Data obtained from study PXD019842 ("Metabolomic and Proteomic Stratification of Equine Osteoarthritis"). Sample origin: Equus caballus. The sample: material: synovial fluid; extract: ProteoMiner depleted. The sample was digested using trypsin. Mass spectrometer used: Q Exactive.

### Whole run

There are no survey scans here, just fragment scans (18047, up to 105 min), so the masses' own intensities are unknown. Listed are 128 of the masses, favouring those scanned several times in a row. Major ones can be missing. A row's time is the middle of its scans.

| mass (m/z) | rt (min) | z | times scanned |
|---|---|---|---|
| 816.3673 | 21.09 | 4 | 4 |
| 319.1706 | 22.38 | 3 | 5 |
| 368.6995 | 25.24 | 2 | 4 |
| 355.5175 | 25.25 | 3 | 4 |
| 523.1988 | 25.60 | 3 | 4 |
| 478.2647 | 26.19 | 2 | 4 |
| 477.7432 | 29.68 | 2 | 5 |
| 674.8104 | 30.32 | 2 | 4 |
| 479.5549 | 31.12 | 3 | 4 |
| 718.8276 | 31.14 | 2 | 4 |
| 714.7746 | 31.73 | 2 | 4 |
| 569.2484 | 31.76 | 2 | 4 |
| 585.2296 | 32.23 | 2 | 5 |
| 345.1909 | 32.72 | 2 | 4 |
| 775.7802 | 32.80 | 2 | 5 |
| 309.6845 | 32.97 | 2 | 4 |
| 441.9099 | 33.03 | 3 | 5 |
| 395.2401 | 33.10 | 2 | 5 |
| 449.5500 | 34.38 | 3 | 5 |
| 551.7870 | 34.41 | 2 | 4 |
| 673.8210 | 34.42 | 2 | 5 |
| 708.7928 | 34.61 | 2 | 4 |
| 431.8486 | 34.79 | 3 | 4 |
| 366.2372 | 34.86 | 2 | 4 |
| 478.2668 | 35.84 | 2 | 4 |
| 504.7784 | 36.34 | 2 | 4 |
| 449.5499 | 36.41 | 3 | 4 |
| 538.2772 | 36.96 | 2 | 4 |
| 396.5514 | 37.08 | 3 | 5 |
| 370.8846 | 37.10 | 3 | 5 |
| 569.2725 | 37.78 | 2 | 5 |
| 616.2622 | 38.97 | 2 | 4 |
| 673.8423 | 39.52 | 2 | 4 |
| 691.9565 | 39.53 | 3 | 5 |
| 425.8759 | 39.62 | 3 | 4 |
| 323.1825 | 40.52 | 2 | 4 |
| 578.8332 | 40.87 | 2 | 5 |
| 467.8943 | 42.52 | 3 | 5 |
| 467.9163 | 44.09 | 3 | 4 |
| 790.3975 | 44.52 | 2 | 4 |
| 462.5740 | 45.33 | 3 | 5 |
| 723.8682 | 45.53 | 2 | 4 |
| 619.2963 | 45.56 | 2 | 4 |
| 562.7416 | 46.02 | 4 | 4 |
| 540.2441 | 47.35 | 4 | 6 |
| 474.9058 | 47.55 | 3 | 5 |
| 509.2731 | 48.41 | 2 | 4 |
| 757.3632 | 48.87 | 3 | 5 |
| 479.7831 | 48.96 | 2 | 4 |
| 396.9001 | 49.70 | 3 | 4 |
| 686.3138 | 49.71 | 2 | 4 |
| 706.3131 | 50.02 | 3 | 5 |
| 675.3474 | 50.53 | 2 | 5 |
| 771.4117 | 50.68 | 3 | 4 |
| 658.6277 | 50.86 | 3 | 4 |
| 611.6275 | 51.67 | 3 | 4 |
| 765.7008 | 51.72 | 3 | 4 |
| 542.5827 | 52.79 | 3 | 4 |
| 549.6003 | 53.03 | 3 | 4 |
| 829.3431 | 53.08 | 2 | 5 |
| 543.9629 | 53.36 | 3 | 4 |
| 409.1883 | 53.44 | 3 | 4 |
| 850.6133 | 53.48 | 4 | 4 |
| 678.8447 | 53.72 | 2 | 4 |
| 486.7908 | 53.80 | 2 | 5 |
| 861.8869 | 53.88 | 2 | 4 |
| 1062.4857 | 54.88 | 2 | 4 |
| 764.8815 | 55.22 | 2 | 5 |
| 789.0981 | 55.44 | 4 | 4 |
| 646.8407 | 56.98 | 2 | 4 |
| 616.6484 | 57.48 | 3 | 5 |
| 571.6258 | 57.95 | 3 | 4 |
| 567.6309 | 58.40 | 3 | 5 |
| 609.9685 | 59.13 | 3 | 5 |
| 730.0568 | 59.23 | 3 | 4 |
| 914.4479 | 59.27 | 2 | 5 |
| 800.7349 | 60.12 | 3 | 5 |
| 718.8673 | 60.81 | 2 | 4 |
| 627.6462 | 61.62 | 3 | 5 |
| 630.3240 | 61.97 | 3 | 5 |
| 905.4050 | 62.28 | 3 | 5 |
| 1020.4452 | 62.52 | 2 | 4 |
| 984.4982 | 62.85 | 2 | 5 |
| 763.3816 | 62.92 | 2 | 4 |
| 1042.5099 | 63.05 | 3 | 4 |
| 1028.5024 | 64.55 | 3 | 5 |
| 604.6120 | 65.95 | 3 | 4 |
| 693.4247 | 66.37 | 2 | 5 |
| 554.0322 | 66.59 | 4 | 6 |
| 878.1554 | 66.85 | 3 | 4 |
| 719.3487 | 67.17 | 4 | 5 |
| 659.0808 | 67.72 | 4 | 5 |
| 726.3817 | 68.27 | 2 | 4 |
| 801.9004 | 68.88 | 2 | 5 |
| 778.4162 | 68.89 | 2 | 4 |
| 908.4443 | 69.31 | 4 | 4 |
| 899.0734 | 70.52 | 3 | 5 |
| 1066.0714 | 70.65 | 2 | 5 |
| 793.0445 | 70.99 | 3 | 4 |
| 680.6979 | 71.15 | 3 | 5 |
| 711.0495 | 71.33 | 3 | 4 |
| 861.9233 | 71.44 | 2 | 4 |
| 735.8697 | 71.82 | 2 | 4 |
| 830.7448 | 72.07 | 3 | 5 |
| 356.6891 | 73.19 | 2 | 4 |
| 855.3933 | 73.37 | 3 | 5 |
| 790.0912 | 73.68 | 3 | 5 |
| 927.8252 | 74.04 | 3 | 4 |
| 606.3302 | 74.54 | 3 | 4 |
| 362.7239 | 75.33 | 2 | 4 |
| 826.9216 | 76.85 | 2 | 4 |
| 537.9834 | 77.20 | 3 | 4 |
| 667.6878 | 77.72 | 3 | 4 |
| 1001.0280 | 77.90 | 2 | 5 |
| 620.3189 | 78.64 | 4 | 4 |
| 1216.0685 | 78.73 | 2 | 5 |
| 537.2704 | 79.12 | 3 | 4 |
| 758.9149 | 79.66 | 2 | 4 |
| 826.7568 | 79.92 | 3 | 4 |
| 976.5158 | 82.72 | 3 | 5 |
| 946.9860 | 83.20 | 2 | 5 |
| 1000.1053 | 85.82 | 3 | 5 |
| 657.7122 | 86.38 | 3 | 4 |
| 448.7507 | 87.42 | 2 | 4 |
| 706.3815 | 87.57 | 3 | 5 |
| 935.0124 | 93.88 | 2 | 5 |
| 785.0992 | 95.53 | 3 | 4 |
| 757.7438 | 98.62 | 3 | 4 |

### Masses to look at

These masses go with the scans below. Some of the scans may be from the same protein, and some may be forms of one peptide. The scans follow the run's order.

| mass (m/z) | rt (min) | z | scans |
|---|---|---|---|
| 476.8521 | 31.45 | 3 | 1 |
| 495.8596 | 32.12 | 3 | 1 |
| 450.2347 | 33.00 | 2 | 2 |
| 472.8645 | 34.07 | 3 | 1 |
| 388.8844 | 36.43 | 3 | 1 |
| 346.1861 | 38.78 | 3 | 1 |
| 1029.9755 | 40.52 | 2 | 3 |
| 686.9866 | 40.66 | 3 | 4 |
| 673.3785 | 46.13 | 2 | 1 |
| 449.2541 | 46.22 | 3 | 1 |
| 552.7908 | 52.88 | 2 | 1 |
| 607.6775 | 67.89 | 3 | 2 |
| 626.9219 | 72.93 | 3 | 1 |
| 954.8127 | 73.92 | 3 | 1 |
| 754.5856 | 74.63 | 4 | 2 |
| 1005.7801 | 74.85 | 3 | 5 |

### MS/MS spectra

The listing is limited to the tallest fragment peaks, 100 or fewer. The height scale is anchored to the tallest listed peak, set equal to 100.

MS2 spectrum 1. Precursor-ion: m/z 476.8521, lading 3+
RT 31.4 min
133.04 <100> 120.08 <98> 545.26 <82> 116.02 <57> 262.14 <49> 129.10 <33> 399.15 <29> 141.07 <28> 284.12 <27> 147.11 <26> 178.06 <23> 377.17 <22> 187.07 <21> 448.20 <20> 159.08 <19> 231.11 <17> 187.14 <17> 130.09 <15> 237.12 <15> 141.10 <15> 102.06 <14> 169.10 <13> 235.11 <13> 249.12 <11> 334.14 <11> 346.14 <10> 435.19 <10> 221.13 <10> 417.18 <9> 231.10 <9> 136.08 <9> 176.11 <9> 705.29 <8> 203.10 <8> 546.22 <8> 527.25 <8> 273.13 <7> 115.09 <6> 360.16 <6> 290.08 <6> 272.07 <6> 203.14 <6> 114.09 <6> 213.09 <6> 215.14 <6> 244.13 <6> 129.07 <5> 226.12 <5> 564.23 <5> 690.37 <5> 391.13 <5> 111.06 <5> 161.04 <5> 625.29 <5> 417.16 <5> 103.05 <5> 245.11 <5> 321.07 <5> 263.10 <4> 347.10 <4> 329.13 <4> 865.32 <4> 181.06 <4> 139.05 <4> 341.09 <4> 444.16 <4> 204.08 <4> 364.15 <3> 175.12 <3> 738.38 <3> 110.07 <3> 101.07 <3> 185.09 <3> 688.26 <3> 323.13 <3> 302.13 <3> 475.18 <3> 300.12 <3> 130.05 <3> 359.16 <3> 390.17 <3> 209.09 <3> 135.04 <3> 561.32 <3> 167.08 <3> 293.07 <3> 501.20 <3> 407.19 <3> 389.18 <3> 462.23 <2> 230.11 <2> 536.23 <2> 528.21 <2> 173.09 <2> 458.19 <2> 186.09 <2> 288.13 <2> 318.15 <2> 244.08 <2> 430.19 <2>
Peptide call: ADFTEC(+57.02)C(+57.02)PADDK
Estimated confidence: 99%
Source protein: Albumin (ALB, P35747)
Fragment ions: imm E (102.06) | imm F (120.08) | y1-H2O (129.10) | y1-NH3 (130.09) | imm C(cam) (133.04) | y1 (147.11) | a2 (159.08) | b2 (187.07) | y2-H2O (244.13) | y2-NH3 (245.11) | y2 (262.14) | y5^2 (273.13) | int. PAD (284.12) | int. C(+57.02)PA (329.13) | b3 (334.14) | int. DFT-H2O (346.14) | y3-H2O (359.16) | int. DFT (364.15) | y3 (377.17) | int. TEC(+57.02) (391.13) | int. PADD (399.15) | a4 (407.19) | b4-H2O (417.18) | y4-H2O (430.19) | b4 (435.19) | int. C(+57.02)PAD (444.16) | y4 (448.20) | y5-H2O (527.25) | a5 (536.23) | y5 (545.26) | b5-H2O (546.22) | b5 (564.23) | y6-NH3 (688.26) | y6 (705.29) | y7 (865.32)

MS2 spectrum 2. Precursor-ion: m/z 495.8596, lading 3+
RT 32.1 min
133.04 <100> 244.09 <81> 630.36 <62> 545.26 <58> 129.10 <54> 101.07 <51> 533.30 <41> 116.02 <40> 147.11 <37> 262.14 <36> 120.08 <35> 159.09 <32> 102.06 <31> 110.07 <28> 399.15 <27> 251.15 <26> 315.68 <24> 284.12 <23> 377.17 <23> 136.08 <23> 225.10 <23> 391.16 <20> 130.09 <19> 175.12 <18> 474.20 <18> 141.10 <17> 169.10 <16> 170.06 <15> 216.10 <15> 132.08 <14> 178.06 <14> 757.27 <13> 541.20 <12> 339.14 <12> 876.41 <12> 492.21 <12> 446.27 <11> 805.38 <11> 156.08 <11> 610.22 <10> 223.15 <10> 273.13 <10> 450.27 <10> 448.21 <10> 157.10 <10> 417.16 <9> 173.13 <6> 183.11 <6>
Compared with scan 1, this peptide measures about 57.02 Da heavier. Recurring here: scan 1's y1, y2, y3, y4, y5 and y5^2. Shifted by that mass: scan 1's b2 to 244.09, b3 to 391.16, b4 to 492.21.
Peptide call: (+57.02)-ADFTEC(+57.02)C(+57.02)PADDK
Estimated confidence: 75%
Source protein: Albumin (ALB, P35747), if the peptide is right
Fragment ions: a1 (101.07) | imm E (102.06) | imm F (120.08) | y1-H2O (129.10) | y1-NH3 (130.09) | imm C(cam) (133.04) | y1 (147.11) | a2 (216.10) | b2 (244.09) | y2 (262.14) | y5^2 (273.13) | int. PAD (284.12) | y3 (377.17) | b3 (391.16) | int. PADD (399.15) | y4 (448.21) | b4-H2O (474.20) | b4 (492.21) | y5 (545.26)

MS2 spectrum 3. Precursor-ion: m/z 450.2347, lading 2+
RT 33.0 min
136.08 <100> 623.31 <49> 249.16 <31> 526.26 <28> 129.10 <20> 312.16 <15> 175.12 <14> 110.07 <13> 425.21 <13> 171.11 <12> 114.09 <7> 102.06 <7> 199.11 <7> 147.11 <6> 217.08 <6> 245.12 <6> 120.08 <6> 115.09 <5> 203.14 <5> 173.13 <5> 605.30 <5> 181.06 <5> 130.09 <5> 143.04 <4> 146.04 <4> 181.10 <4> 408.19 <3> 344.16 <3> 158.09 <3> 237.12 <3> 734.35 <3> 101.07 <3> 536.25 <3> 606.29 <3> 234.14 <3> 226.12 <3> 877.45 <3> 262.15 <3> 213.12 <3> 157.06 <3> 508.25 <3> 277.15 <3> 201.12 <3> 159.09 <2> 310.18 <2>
Peptide call: LYPTYSR
Estimated confidence: 99%
Source protein: Phosphatidylinositol-glycan-specific phospholipase D (GPLD1, A0A9L0RLW0)
Fragment ions: imm Y (136.08) | y1-NH3 (158.09) | int. PT-CO (171.11) | y1 (175.12) | int. PT-H2O (181.10) | int. PT (199.11) | y2-NH3 (245.12) | a2 (249.16) | y2 (262.15) | b2 (277.15) | y5^2 (312.16) | y3-NH3 (408.19) | y3 (425.21) | y4-H2O (508.25) | y4 (526.26) | y5-H2O (605.30) | y5-NH3 (606.29) | y5 (623.31)

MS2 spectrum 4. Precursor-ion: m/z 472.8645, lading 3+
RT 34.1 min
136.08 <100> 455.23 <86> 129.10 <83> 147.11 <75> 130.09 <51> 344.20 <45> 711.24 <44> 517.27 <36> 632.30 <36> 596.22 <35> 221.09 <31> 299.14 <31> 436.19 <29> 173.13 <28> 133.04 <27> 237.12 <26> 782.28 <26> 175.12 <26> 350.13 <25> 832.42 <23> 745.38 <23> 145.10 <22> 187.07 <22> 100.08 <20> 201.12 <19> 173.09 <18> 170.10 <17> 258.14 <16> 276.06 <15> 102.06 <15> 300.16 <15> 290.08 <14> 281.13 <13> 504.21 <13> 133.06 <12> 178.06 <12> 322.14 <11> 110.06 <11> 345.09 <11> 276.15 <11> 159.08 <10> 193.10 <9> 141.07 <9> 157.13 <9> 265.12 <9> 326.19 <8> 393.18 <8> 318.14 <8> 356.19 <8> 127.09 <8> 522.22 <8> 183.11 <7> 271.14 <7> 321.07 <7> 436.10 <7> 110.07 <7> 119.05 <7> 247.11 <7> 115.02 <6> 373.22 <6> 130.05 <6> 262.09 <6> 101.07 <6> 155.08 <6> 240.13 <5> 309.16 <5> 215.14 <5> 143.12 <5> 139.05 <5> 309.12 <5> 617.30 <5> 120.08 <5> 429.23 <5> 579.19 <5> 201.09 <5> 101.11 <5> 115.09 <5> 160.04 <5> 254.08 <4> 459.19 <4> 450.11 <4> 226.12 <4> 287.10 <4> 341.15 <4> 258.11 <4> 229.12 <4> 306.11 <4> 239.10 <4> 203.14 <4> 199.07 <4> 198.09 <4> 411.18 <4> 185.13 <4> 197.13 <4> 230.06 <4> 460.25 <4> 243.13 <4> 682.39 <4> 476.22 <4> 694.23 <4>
Peptide call: ATYGELADC(+57.02)C(+57.02)EK
Estimated confidence: 99%
Source protein: Albumin (ALB, P35747)
Fragment ions: imm K (101.11) | imm E (102.06) | y1-H2O (129.10) | y1-NH3 (130.09) | imm C(cam) (133.04) | imm Y (136.08) | a2 (145.10) | y1 (147.11) | b2-H2O (155.08) | b2 (173.09) | y2-H2O (258.14) | y2 (276.15) | int. GEL (300.16) | b3-H2O (318.14) | int. TYG (322.14) | int. YGE (350.13) | b4 (393.18) | int. DC(+57.02)C(+57.02) (436.10) | y3 (436.19) | int. C(+57.02)C(+57.02)E (450.11) | b5-H2O (504.21) | b5 (522.22) | y4-NH3 (579.19) | y4 (596.22) | b6-H2O (617.30) | y5 (711.24) | y6 (782.28)

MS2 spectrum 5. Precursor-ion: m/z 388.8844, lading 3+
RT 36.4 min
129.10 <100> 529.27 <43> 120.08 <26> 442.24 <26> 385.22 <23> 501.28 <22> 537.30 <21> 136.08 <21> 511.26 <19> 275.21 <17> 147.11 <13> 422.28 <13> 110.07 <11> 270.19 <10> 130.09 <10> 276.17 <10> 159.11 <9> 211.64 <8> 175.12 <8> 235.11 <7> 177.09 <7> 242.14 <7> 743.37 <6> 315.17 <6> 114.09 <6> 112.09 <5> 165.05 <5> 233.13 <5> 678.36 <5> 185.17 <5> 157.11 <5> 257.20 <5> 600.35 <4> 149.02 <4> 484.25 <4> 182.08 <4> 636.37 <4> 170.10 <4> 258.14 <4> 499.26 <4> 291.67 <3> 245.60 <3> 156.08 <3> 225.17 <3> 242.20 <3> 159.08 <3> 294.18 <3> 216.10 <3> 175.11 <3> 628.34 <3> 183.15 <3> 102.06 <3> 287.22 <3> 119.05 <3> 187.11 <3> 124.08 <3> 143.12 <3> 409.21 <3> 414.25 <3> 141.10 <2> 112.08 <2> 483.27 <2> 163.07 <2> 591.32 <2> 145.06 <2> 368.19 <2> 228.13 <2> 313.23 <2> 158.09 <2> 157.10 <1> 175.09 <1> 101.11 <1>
Peptide call: RLDGSVDFKK
Estimated confidence: 99%
Source protein: Fibrinogen gamma chain (FGG, F6W2Y1)
Fragment ions: imm K (101.11) | imm R-NH3 (112.09) | imm F (120.08) | y1-H2O (129.10) | y1-NH3 (130.09) | int. GS (145.06) | y1 (147.11) | int. SV-CO (159.11) | int. SV (187.11) | y3^2 (211.64) | a2 (242.20) | y2-H2O (257.20) | b2 (270.19) | y2 (275.21) | int. FK (276.17) | b3-NH3 (368.19) | b3 (385.22) | a4 (414.25) | y3 (422.28) | b4 (442.24) | a5 (501.28) | b5-H2O (511.26) | b5 (529.27) | y4 (537.30) | a6 (600.35) | b6 (628.34) | y5 (636.37) | b7 (743.37)

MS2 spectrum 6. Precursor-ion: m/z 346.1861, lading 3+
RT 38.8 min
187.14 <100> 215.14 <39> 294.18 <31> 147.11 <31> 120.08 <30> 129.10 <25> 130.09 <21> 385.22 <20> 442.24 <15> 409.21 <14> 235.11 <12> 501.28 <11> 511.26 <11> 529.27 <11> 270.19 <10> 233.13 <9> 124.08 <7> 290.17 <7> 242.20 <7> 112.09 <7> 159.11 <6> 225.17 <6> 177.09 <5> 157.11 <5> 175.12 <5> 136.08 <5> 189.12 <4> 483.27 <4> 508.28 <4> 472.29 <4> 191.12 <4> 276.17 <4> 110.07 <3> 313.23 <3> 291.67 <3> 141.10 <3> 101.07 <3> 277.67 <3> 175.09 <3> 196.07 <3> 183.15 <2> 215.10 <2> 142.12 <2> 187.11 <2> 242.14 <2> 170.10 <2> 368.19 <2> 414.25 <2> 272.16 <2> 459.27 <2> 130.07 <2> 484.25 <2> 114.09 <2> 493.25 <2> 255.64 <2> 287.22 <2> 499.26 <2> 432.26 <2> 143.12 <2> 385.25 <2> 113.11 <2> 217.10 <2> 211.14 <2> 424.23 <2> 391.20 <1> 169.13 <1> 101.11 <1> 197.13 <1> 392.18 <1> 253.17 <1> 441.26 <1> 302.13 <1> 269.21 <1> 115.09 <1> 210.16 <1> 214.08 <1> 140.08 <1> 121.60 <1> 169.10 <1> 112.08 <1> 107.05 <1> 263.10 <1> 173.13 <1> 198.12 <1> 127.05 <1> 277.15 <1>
Compared with scan 5, this peptide measures about 128.09 Da lighter. Shared peaks include that scan's b2, b3, b4, b5 and y1. Moved by the same mass: scan 5's y3 to 294.18 (y2 here), y4 to 409.21 (y3 here), y5 to 508.28 (y4 here).
Peptide call: RLDGSVDFK
Estimated confidence: 99%
Source protein: Fibrinogen gamma chain (FGG, F6W2Y1)
Fragment ions: imm K (101.11) | imm R-NH3 (112.09) | imm F (120.08) | y1-H2O (129.10) | y1-NH3 (130.09) | y1 (147.11) | a2 (242.20) | b2-NH3 (253.17) | b2 (270.19) | y2-H2O (276.17) | y2-NH3 (277.15) | y2 (294.18) | int. SVD (302.13) | b3-NH3 (368.19) | b3 (385.22) | y3-H2O (391.20) | y3-NH3 (392.18) | y3 (409.21) | a4 (414.25) | b4-H2O (424.23) | b4 (442.24) | a5 (501.28) | y4 (508.28) | b5-H2O (511.26) | b5 (529.27)

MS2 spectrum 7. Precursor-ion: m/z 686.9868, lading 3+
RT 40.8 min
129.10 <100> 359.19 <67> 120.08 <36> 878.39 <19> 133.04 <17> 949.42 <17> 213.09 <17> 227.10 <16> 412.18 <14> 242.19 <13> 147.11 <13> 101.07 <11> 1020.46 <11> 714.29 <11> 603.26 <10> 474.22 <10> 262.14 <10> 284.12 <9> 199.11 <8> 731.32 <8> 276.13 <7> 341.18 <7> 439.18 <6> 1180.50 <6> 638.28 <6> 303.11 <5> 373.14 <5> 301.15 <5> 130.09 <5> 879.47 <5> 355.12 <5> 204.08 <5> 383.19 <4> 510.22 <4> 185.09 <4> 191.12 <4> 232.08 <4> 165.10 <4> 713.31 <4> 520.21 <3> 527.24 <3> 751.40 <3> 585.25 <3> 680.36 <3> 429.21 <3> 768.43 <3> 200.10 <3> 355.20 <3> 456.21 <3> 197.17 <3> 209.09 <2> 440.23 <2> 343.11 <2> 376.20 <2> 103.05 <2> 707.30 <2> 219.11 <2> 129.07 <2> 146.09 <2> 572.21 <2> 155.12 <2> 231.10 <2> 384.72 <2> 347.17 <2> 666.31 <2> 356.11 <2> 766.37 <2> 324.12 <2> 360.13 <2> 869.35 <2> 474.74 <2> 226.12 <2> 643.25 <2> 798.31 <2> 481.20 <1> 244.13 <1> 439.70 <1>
Peptide call: LKPEPDAQC(+57.02)AAFQEDPDK
Estimated confidence: 99%
Source protein: Albumin (ALB, P35747)
Fragment ions: imm Q (101.07) | imm F (120.08) | y1-H2O (129.10) | y1-NH3 (130.09) | imm C(cam) (133.04) | y1 (147.11) | int. PD-CO (185.09) | int. AF-CO (191.12) | int. PE-CO (199.11) | int. AQ (200.10) | int. C(+57.02)A-CO (204.08) | int. PE-H2O (209.09) | int. PD (213.09) | int. AF (219.11) | int. PE (227.10) | int. C(+57.02)A (232.08) | b2 (242.19) | y2-H2O (244.13) | y2 (262.14) | int. FQ (276.13) | int. PDA (284.12) | int. C(+57.02)AA (303.11) | y3-H2O (341.18) | int. AFQ (347.17) | int. QED-H2O (355.12) | int. KPE (355.20) | y3 (359.19) | int. AQC(+57.02) (360.13) | int. QED (373.14) | b7^2 (376.20) | int. PDAQ (412.18) | int. PEPD (439.18) | y7^2 (439.70) | b8^2 (440.23) | y4-H2O (456.21) | y4 (474.22) | int. PEPDA (510.22) | int. FQED (520.21) | int. PDAQC(+57.02) (572.21) | y5-H2O (585.25) | y5 (603.26) | int. PEPDAQ (638.28) | int. PDAQC(+57.02)A (643.25) | b6 (680.36) | y6-H2O (713.31) | y6-NH3 (714.29) | y6 (731.32) | b7 (751.40) | y7 (878.39) | y8 (949.42) | y9 (1020.46) | y10 (1180.50)

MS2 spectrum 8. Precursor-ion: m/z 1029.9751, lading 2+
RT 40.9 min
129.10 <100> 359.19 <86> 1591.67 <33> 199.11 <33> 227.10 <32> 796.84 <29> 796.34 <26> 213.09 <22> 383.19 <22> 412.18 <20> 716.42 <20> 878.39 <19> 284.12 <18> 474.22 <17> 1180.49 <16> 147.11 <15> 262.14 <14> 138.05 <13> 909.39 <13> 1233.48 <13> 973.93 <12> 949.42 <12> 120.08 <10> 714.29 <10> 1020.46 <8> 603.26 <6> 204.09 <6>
Same neutral mass as scan 7, at another charge and at about the same time. Recurring here: scan 7's y2, y3, y4, y5, y7, y8, y9 and y10.
Peptide call: LKPEPDAQC(+57.02)AAFQEDPDK
Estimated confidence: 99%
Source protein: Albumin (ALB, P35747)
Fragment ions: imm F (120.08) | y1-H2O (129.10) | y1 (147.11) | int. PE-CO (199.11) | int. PD (213.09) | int. PE (227.10) | y2 (262.14) | int. PDA (284.12) | y3 (359.19) | int. PDAQ (412.18) | y4 (474.22) | y5 (603.26) | y6-NH3 (714.29) | y14^2 (796.34) | y14^2 13C (796.84) | y7 (878.39) | y16^2 (909.39) | y8 (949.42) | y9 (1020.46) | y10 (1180.49) | y14 (1591.67)

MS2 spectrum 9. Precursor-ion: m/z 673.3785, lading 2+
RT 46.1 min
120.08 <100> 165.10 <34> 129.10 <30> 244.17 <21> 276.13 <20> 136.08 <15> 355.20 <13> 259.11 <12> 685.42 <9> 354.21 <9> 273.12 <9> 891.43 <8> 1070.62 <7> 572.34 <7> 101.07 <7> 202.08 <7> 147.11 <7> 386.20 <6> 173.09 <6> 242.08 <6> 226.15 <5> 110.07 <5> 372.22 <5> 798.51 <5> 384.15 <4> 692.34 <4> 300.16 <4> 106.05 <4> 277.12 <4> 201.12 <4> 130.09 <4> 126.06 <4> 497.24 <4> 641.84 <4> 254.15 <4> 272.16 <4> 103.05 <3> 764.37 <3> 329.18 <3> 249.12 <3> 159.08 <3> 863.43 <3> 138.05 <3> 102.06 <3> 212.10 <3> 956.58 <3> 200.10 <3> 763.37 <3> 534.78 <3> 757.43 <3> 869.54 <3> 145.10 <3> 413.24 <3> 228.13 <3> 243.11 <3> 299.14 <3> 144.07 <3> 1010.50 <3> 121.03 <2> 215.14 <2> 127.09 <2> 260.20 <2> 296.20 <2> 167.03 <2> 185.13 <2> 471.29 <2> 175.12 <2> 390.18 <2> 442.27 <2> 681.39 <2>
Peptide call: FQNSAILTVQPK
Estimated confidence: 99%
Source protein: Complement C5 (C5, A0A9L0RMF3)
Fragment ions: imm Q (101.07) | imm F (120.08) | y1-H2O (129.10) | y1-NH3 (130.09) | y1 (147.11) | int. SA (159.08) | int. AI (185.13) | int. TV (201.12) | int. NS (202.08) | int. LT (215.14) | y2-H2O (226.15) | int. VQ (228.13) | int. QN (243.11) | y2 (244.17) | int. SAI-H2O (254.15) | b2-NH3 (259.11) | int. SAI (272.16) | int. NSA (273.12) | b2 (276.13) | int. TVQ (329.18) | y3-H2O (354.21) | y3-NH3 (355.20) | y3 (372.22) | int. NSAI (386.20) | b3 (390.18) | int. LTVQ (442.27) | y4 (471.29) | y5 (572.34) | y6 (685.42) | y7 (798.51) | y8 (869.54) | y9 (956.58) | y10 (1070.62)

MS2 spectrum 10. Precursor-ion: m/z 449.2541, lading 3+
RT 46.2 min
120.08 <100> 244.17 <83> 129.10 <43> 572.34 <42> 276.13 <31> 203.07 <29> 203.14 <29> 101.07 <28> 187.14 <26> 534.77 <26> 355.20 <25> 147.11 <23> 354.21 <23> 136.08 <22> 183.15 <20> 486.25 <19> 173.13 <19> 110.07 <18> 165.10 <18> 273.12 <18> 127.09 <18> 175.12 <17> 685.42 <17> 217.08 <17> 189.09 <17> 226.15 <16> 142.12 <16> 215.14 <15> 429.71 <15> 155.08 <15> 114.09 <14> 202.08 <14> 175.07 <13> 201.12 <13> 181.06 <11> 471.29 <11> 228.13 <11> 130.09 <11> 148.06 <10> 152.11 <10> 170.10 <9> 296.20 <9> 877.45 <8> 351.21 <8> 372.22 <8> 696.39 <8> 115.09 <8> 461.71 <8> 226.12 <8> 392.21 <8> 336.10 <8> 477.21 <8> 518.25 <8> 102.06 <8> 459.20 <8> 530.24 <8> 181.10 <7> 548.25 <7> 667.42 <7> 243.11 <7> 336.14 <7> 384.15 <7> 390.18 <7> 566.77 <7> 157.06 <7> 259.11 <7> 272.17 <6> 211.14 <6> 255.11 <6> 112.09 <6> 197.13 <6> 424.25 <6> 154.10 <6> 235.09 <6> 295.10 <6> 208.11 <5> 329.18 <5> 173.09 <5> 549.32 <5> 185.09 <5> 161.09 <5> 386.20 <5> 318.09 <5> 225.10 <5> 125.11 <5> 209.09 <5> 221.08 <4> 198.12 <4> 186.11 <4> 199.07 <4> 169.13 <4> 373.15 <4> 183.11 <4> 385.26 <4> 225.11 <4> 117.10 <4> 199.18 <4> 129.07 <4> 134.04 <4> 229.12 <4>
Same neutral mass as scan 9, at another charge and at about the same time. The peaks in common include scan 9's b2, b3, y1, y2, y3, y4, y5 and y6.
Peptide call: FQNSAILTVQPK
Estimated confidence: 99%
Source protein: Complement C5 (C5, A0A9L0RMF3)
Fragment ions: imm Q (101.07) | imm F (120.08) | y1-H2O (129.10) | y1-NH3 (130.09) | y1 (147.11) | y2-H2O (226.15) | y2 (244.17) | int. NSA-H2O (255.11) | b2-NH3 (259.11) | int. NSA (273.12) | b2 (276.13) | int. TVQ (329.18) | y3-H2O (354.21) | y3-NH3 (355.20) | y3 (372.22) | b3-NH3 (373.15) | int. NSAI (386.20) | b3 (390.18) | b4-H2O (459.20) | y4 (471.29) | b4 (477.21) | b5-H2O (530.24) | b5 (548.25) | y5 (572.34) | y6-H2O (667.42) | y6 (685.42)

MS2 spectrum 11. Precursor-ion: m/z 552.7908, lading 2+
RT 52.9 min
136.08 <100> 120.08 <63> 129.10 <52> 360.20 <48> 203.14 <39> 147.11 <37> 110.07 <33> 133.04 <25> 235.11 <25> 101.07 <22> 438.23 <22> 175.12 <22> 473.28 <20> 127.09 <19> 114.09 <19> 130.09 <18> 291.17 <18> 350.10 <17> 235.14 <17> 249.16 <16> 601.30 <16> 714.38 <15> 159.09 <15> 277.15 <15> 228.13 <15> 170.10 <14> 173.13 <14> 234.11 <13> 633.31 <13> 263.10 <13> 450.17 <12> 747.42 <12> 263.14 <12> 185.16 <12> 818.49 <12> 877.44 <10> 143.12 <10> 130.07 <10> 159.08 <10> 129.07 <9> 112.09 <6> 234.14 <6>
Peptide call: GAVYIYFGSK
Estimated confidence: 99%
Source protein: Phosphatidylinositol-glycan-specific phospholipase D (GPLD1, A0A9L0RLW0)
Fragment ions: a2 (101.07) | imm F (120.08) | b2 (129.07) | y1-H2O (129.10) | y1-NH3 (130.09) | imm Y (136.08) | y1 (147.11) | b3 (228.13) | y2 (234.14) | y3 (291.17) | y4 (438.23) | y5 (601.30) | y6 (714.38) | y7 (877.44)
Probably co-isolated: DSM(+15.99)IWDC(+57.02)TC(+57.02)IGAGR, charge 3, m/z 553.23; its peaks: y1 (175.12) | b3 (350.10) | y4 (360.20) | y5 (473.28) | y6 (633.31)

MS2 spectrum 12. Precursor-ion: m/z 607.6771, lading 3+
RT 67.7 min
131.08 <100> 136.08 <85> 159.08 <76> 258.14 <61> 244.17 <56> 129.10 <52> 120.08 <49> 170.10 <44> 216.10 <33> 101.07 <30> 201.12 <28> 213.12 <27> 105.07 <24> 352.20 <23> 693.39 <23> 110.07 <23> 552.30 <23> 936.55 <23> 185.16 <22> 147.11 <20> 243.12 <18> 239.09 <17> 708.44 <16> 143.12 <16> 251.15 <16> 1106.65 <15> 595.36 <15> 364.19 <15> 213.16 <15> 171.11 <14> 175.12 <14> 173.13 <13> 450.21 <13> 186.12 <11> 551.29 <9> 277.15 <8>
Peptide call: SAVLSQEGIDILTHLPK
Estimated confidence: 99%
Source protein: Complement C5 (C5, A0A9L0RMF3)
Fragment ions: imm Q (101.07) | imm H (110.07) | y1-H2O (129.10) | a2 (131.08) | y1 (147.11) | b2 (159.08) | y2 (244.17) | b3 (258.14) | int. LTH (352.20) | y5 (595.36) | y6 (708.44) | y8 (936.55) | y10 (1106.65)

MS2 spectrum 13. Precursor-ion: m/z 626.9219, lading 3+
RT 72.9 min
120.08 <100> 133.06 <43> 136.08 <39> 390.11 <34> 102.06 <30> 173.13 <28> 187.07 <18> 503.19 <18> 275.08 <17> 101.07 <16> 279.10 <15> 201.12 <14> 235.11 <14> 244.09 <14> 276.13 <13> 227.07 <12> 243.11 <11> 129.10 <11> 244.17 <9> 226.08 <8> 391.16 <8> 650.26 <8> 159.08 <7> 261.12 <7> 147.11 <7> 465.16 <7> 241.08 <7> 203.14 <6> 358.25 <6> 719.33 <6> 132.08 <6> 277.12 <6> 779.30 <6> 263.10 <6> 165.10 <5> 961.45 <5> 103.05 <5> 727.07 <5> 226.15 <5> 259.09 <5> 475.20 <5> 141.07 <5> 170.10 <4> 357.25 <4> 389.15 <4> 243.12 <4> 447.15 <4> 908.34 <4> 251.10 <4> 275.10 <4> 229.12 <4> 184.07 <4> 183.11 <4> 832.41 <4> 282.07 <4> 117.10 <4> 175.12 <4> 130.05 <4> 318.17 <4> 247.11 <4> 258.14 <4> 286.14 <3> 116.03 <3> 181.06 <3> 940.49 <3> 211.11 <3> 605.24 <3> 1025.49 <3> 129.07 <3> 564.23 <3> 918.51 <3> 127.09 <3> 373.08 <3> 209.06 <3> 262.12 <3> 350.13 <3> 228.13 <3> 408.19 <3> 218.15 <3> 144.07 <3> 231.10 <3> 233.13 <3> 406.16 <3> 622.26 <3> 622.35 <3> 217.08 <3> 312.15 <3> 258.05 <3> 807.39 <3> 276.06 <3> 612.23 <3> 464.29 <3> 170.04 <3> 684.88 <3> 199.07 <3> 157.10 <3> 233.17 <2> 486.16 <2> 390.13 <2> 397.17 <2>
Peptide call: NC(+57.02)DLFEEVGEYDFQN
Estimated confidence: 99%
Source protein: Albumin (ALB, P35747)
Fragment ions: imm Q (101.07) | imm E (102.06) | y1-NH3 (116.03) | imm F (120.08) | y1 (133.06) | imm Y (136.08) | y2-H2O (243.11) | y2-NH3 (244.09) | b2-NH3 (258.05) | y2 (261.12) | b2 (275.08) | int. EVG (286.14) | int. GEY (350.13) | b3-NH3 (373.08) | int. C(+57.02)DL (389.15) | b3 (390.11) | y3-NH3 (391.16) | int. FEE (406.16) | y3 (408.19) | int. GEYD (465.16) | a4 (475.20) | b4-NH3 (486.16) | b4 (503.19) | a5 (622.26) | b5 (650.26) | b6 (779.30) | b7 (908.34)

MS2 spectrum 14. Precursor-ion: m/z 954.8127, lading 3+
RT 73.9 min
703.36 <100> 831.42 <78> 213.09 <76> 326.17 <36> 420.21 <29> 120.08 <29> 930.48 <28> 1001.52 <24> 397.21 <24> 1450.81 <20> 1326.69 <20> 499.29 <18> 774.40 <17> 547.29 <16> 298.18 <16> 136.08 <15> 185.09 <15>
Peptide call: FGSALAVLDFNQDGTPDLAVGAPSVGSEK
Estimated confidence: 90%
Source protein: Phosphatidylinositol-glycan-specific phospholipase D (GPLD1, A0A9L0RLW0)
Fragment ions: imm F (120.08) | int. PS (185.09) | int. PD (213.09) | int. PDL (326.17) | int. PDLA (397.21) | y4 (420.21) | b6 (547.29) | y7 (703.36) | y8 (774.40) | y9 (831.42) | y10 (930.48) | y11 (1001.52) | y14 (1326.69)

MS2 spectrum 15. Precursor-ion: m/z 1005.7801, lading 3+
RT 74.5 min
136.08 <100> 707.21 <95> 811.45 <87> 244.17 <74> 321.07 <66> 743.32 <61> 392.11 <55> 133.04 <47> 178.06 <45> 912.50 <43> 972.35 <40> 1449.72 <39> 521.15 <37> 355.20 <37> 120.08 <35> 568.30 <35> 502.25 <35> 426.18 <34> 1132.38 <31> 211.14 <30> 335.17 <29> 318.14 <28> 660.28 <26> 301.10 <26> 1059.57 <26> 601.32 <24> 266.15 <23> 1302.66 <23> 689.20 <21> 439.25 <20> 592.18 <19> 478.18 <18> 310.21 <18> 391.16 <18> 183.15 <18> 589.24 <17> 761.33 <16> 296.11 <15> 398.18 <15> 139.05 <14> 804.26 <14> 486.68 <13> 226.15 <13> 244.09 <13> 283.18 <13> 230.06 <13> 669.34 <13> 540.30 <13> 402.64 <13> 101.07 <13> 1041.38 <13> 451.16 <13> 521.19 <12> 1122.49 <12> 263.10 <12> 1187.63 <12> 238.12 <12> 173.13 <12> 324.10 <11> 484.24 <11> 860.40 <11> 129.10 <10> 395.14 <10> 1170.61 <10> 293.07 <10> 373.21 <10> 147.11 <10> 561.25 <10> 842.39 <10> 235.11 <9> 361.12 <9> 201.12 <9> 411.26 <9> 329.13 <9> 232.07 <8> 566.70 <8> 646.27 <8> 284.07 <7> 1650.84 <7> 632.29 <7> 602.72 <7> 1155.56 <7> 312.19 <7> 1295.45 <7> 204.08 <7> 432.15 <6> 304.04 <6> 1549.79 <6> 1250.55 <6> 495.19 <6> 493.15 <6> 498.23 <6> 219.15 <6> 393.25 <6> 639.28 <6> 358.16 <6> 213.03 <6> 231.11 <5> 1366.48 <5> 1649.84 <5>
Peptide call: C(+57.02)C(+57.02)AEADPPAC(+57.02)YATVFDQFTPLVEEPK
Estimated confidence: 99%
Source protein: a variant or close relative of Albumin (ALB, P35747)
Fragment ions: imm Q (101.07) | imm F (120.08) | y1-H2O (129.10) | a1 (133.04) | imm Y (136.08) | y1 (147.11) | int. TV-CO (173.13) | int. PL-CO (183.15) | int. TV (201.12) | int. C(+57.02)A-CO (204.08) | int. PL (211.14) | y2-H2O (226.15) | int. C(+57.02)A (232.07) | int. YA (235.11) | int. DQ (244.09) | y2 (244.17) | int. FD (263.10) | int. PPA (266.15) | a2 (293.07) | int. C(+57.02)Y-CO (296.11) | int. PLV (310.21) | int. TPL (312.19) | b2 (321.07) | int. C(+57.02)Y (324.10) | int. PAC(+57.02) (329.13) | y3-H2O (355.20) | int. VEE (358.16) | int. C(+57.02)AE (361.12) | y3 (373.21) | int. FDQ (391.16) | b3 (392.11) | int. AC(+57.02)Y (395.14) | int. TPLV (411.26) | int. PPAC(+57.02) (426.18) | int. C(+57.02)AEA (432.15) | int. PLVE (439.25) | y4-H2O (484.24) | a4 (493.15) | y4 (502.25) | b4 (521.15) | int. PLVEE (568.30) | int. PPAC(+57.02)Y (589.24) | b5 (592.18) | y5 (601.32) | int. PPAC(+57.02)YA (660.28) | b6-H2O (689.20) | b6 (707.21) | b7 (804.26) | y7 (811.45) | y8 (912.50) | b9 (972.35) | y9 (1059.57) | b10 (1132.38) | y10-NH3 (1170.61) | y10 (1187.63) | b11 (1295.45) | y11 (1302.66) | b12 (1366.48) | y12 (1449.72) | y14 (1649.84) | y14 13C (1650.84)

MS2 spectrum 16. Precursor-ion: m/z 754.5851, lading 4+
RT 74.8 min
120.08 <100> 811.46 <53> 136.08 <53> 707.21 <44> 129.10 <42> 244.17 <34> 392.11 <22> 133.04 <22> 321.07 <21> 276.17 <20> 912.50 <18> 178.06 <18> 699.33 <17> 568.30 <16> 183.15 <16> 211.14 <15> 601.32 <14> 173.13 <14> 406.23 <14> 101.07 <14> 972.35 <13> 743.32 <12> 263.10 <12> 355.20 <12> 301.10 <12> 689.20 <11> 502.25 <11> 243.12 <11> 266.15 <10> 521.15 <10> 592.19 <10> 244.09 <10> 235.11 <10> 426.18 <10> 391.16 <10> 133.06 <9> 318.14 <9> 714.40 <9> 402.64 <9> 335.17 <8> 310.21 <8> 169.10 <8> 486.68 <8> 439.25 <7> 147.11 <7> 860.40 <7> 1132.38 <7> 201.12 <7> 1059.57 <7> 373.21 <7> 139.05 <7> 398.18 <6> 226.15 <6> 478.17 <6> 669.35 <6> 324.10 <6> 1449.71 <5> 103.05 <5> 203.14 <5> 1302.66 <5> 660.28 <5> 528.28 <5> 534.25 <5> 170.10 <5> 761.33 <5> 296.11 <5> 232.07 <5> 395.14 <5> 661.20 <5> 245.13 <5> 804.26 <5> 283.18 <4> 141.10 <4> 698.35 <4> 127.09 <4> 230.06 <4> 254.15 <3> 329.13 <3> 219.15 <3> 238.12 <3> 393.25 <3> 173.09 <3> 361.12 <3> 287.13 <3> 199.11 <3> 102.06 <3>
The same neutral mass as scan 15, in a different charge state and at about the same time. The peaks in common include that scan's y3, y4, y5, y7, y8, y9, y11 and y12.
Peptide call: C(+57.02)C(+57.02)AEADPPAC(+57.02)YATVFDQFTPLVEEPK
Estimated confidence: 99%
Source protein: a variant or close relative of Albumin (ALB, P35747)
Fragment ions: imm Q (101.07) | imm E (102.06) | imm F (120.08) | y1-H2O (129.10) | a1 (133.04) | imm Y (136.08) | int. PA-CO (141.10) | y1 (147.11) | int. PA (169.10) | int. AT (173.09) | int. TV-CO (173.13) | int. PL-CO (183.15) | int. TP (199.11) | int. TV (201.12) | int. PL (211.14) | y2-H2O (226.15) | int. C(+57.02)A (232.07) | int. YA (235.11) | y4-NH3^2 (243.12) | int. DQ (244.09) | y2 (244.17) | int. FD (263.10) | int. PPA (266.15) | int. C(+57.02)Y-CO (296.11) | int. PLV (310.21) | b2 (321.07) | int. C(+57.02)Y (324.10) | int. PAC(+57.02) (329.13) | y3-H2O (355.20) | int. C(+57.02)AE (361.12) | y3 (373.21) | int. FDQ (391.16) | b3 (392.11) | int. AC(+57.02)Y (395.14) | y7^2 (406.23) | int. PPAC(+57.02) (426.18) | int. PLVE (439.25) | y4 (502.25) | b4 (521.15) | int. PLVEE (568.30) | b5 (592.19) | y5 (601.32) | int. PPAC(+57.02)YA (660.28) | b6-H2O (689.20) | b6 (707.21) | y6 (714.40) | b7 (804.26) | y7 (811.46) | y8 (912.50) | b9 (972.35) | y9 (1059.57) | b10 (1132.38) | y11 (1302.66) | y12 (1449.71)

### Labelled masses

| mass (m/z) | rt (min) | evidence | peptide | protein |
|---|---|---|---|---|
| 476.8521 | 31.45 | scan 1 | ADFTEC(+57.02)C(+57.02)PADDK | ALB |
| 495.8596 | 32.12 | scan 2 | (+57.02)-ADFTEC(+57.02)C(+57.02)PADDK (uncertain) | ALB, if the peptide is right |
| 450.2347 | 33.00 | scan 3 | LYPTYSR | GPLD1 |
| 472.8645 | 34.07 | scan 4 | ATYGELADC(+57.02)C(+57.02)EK | ALB |
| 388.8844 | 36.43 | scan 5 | RLDGSVDFKK | FGG |
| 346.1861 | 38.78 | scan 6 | RLDGSVDFK | FGG |
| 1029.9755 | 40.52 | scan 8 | LKPEPDAQC(+57.02)AAFQEDPDK | ALB |
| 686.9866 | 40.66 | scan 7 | LKPEPDAQC(+57.02)AAFQEDPDK | ALB |
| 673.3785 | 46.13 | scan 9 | FQNSAILTVQPK | Complement C5 (A0A9L0RMF3) |
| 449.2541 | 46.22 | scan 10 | FQNSAILTVQPK | Complement C5 (A0A9L0RMF3) |
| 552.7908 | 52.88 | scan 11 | GAVYIYFGSK | GPLD1 |
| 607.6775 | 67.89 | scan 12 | SAVLSQEGIDILTHLPK | Complement C5 (A0A9L0RMF3) |
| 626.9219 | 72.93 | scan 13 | NC(+57.02)DLFEEVGEYDFQN | ALB |
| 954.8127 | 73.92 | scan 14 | FGSALAVLDFNQDGTPDLAVGAPSVGSEK | GPLD1 |
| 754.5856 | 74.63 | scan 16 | C(+57.02)C(+57.02)AEADPPAC(+57.02)YATVFDQFTPLVEEPK | a variant or close relative of ALB |
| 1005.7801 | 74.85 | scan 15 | C(+57.02)C(+57.02)AEADPPAC(+57.02)YATVFDQFTPLVEEPK | a variant or close relative of ALB |

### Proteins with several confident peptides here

- Scans 1, 4, 7, 8, 13, 15 and 16: 5 peptides of Albumin (ALB, P35747) or of its close relatives. Scan 2 may belong here too.
- Scans 3, 11 and 14: 3 peptides of Phosphatidylinositol-glycan-specific phospholipase D (GPLD1, A0A9L0RLW0). These scans cover residues 235-241, 458-486 and 491-500 of its 848 residues.
- Scans 5 and 6: 2 peptides of Fibrinogen gamma chain (FGG, F6W2Y1). These scans cover residues 230-239 of its 444 residues.
- Scans 9, 10 and 12: 2 peptides of Complement C5 (C5, A0A9L0RMF3). These scans cover residues 79-90 and 989-1005 of its 1679 residues.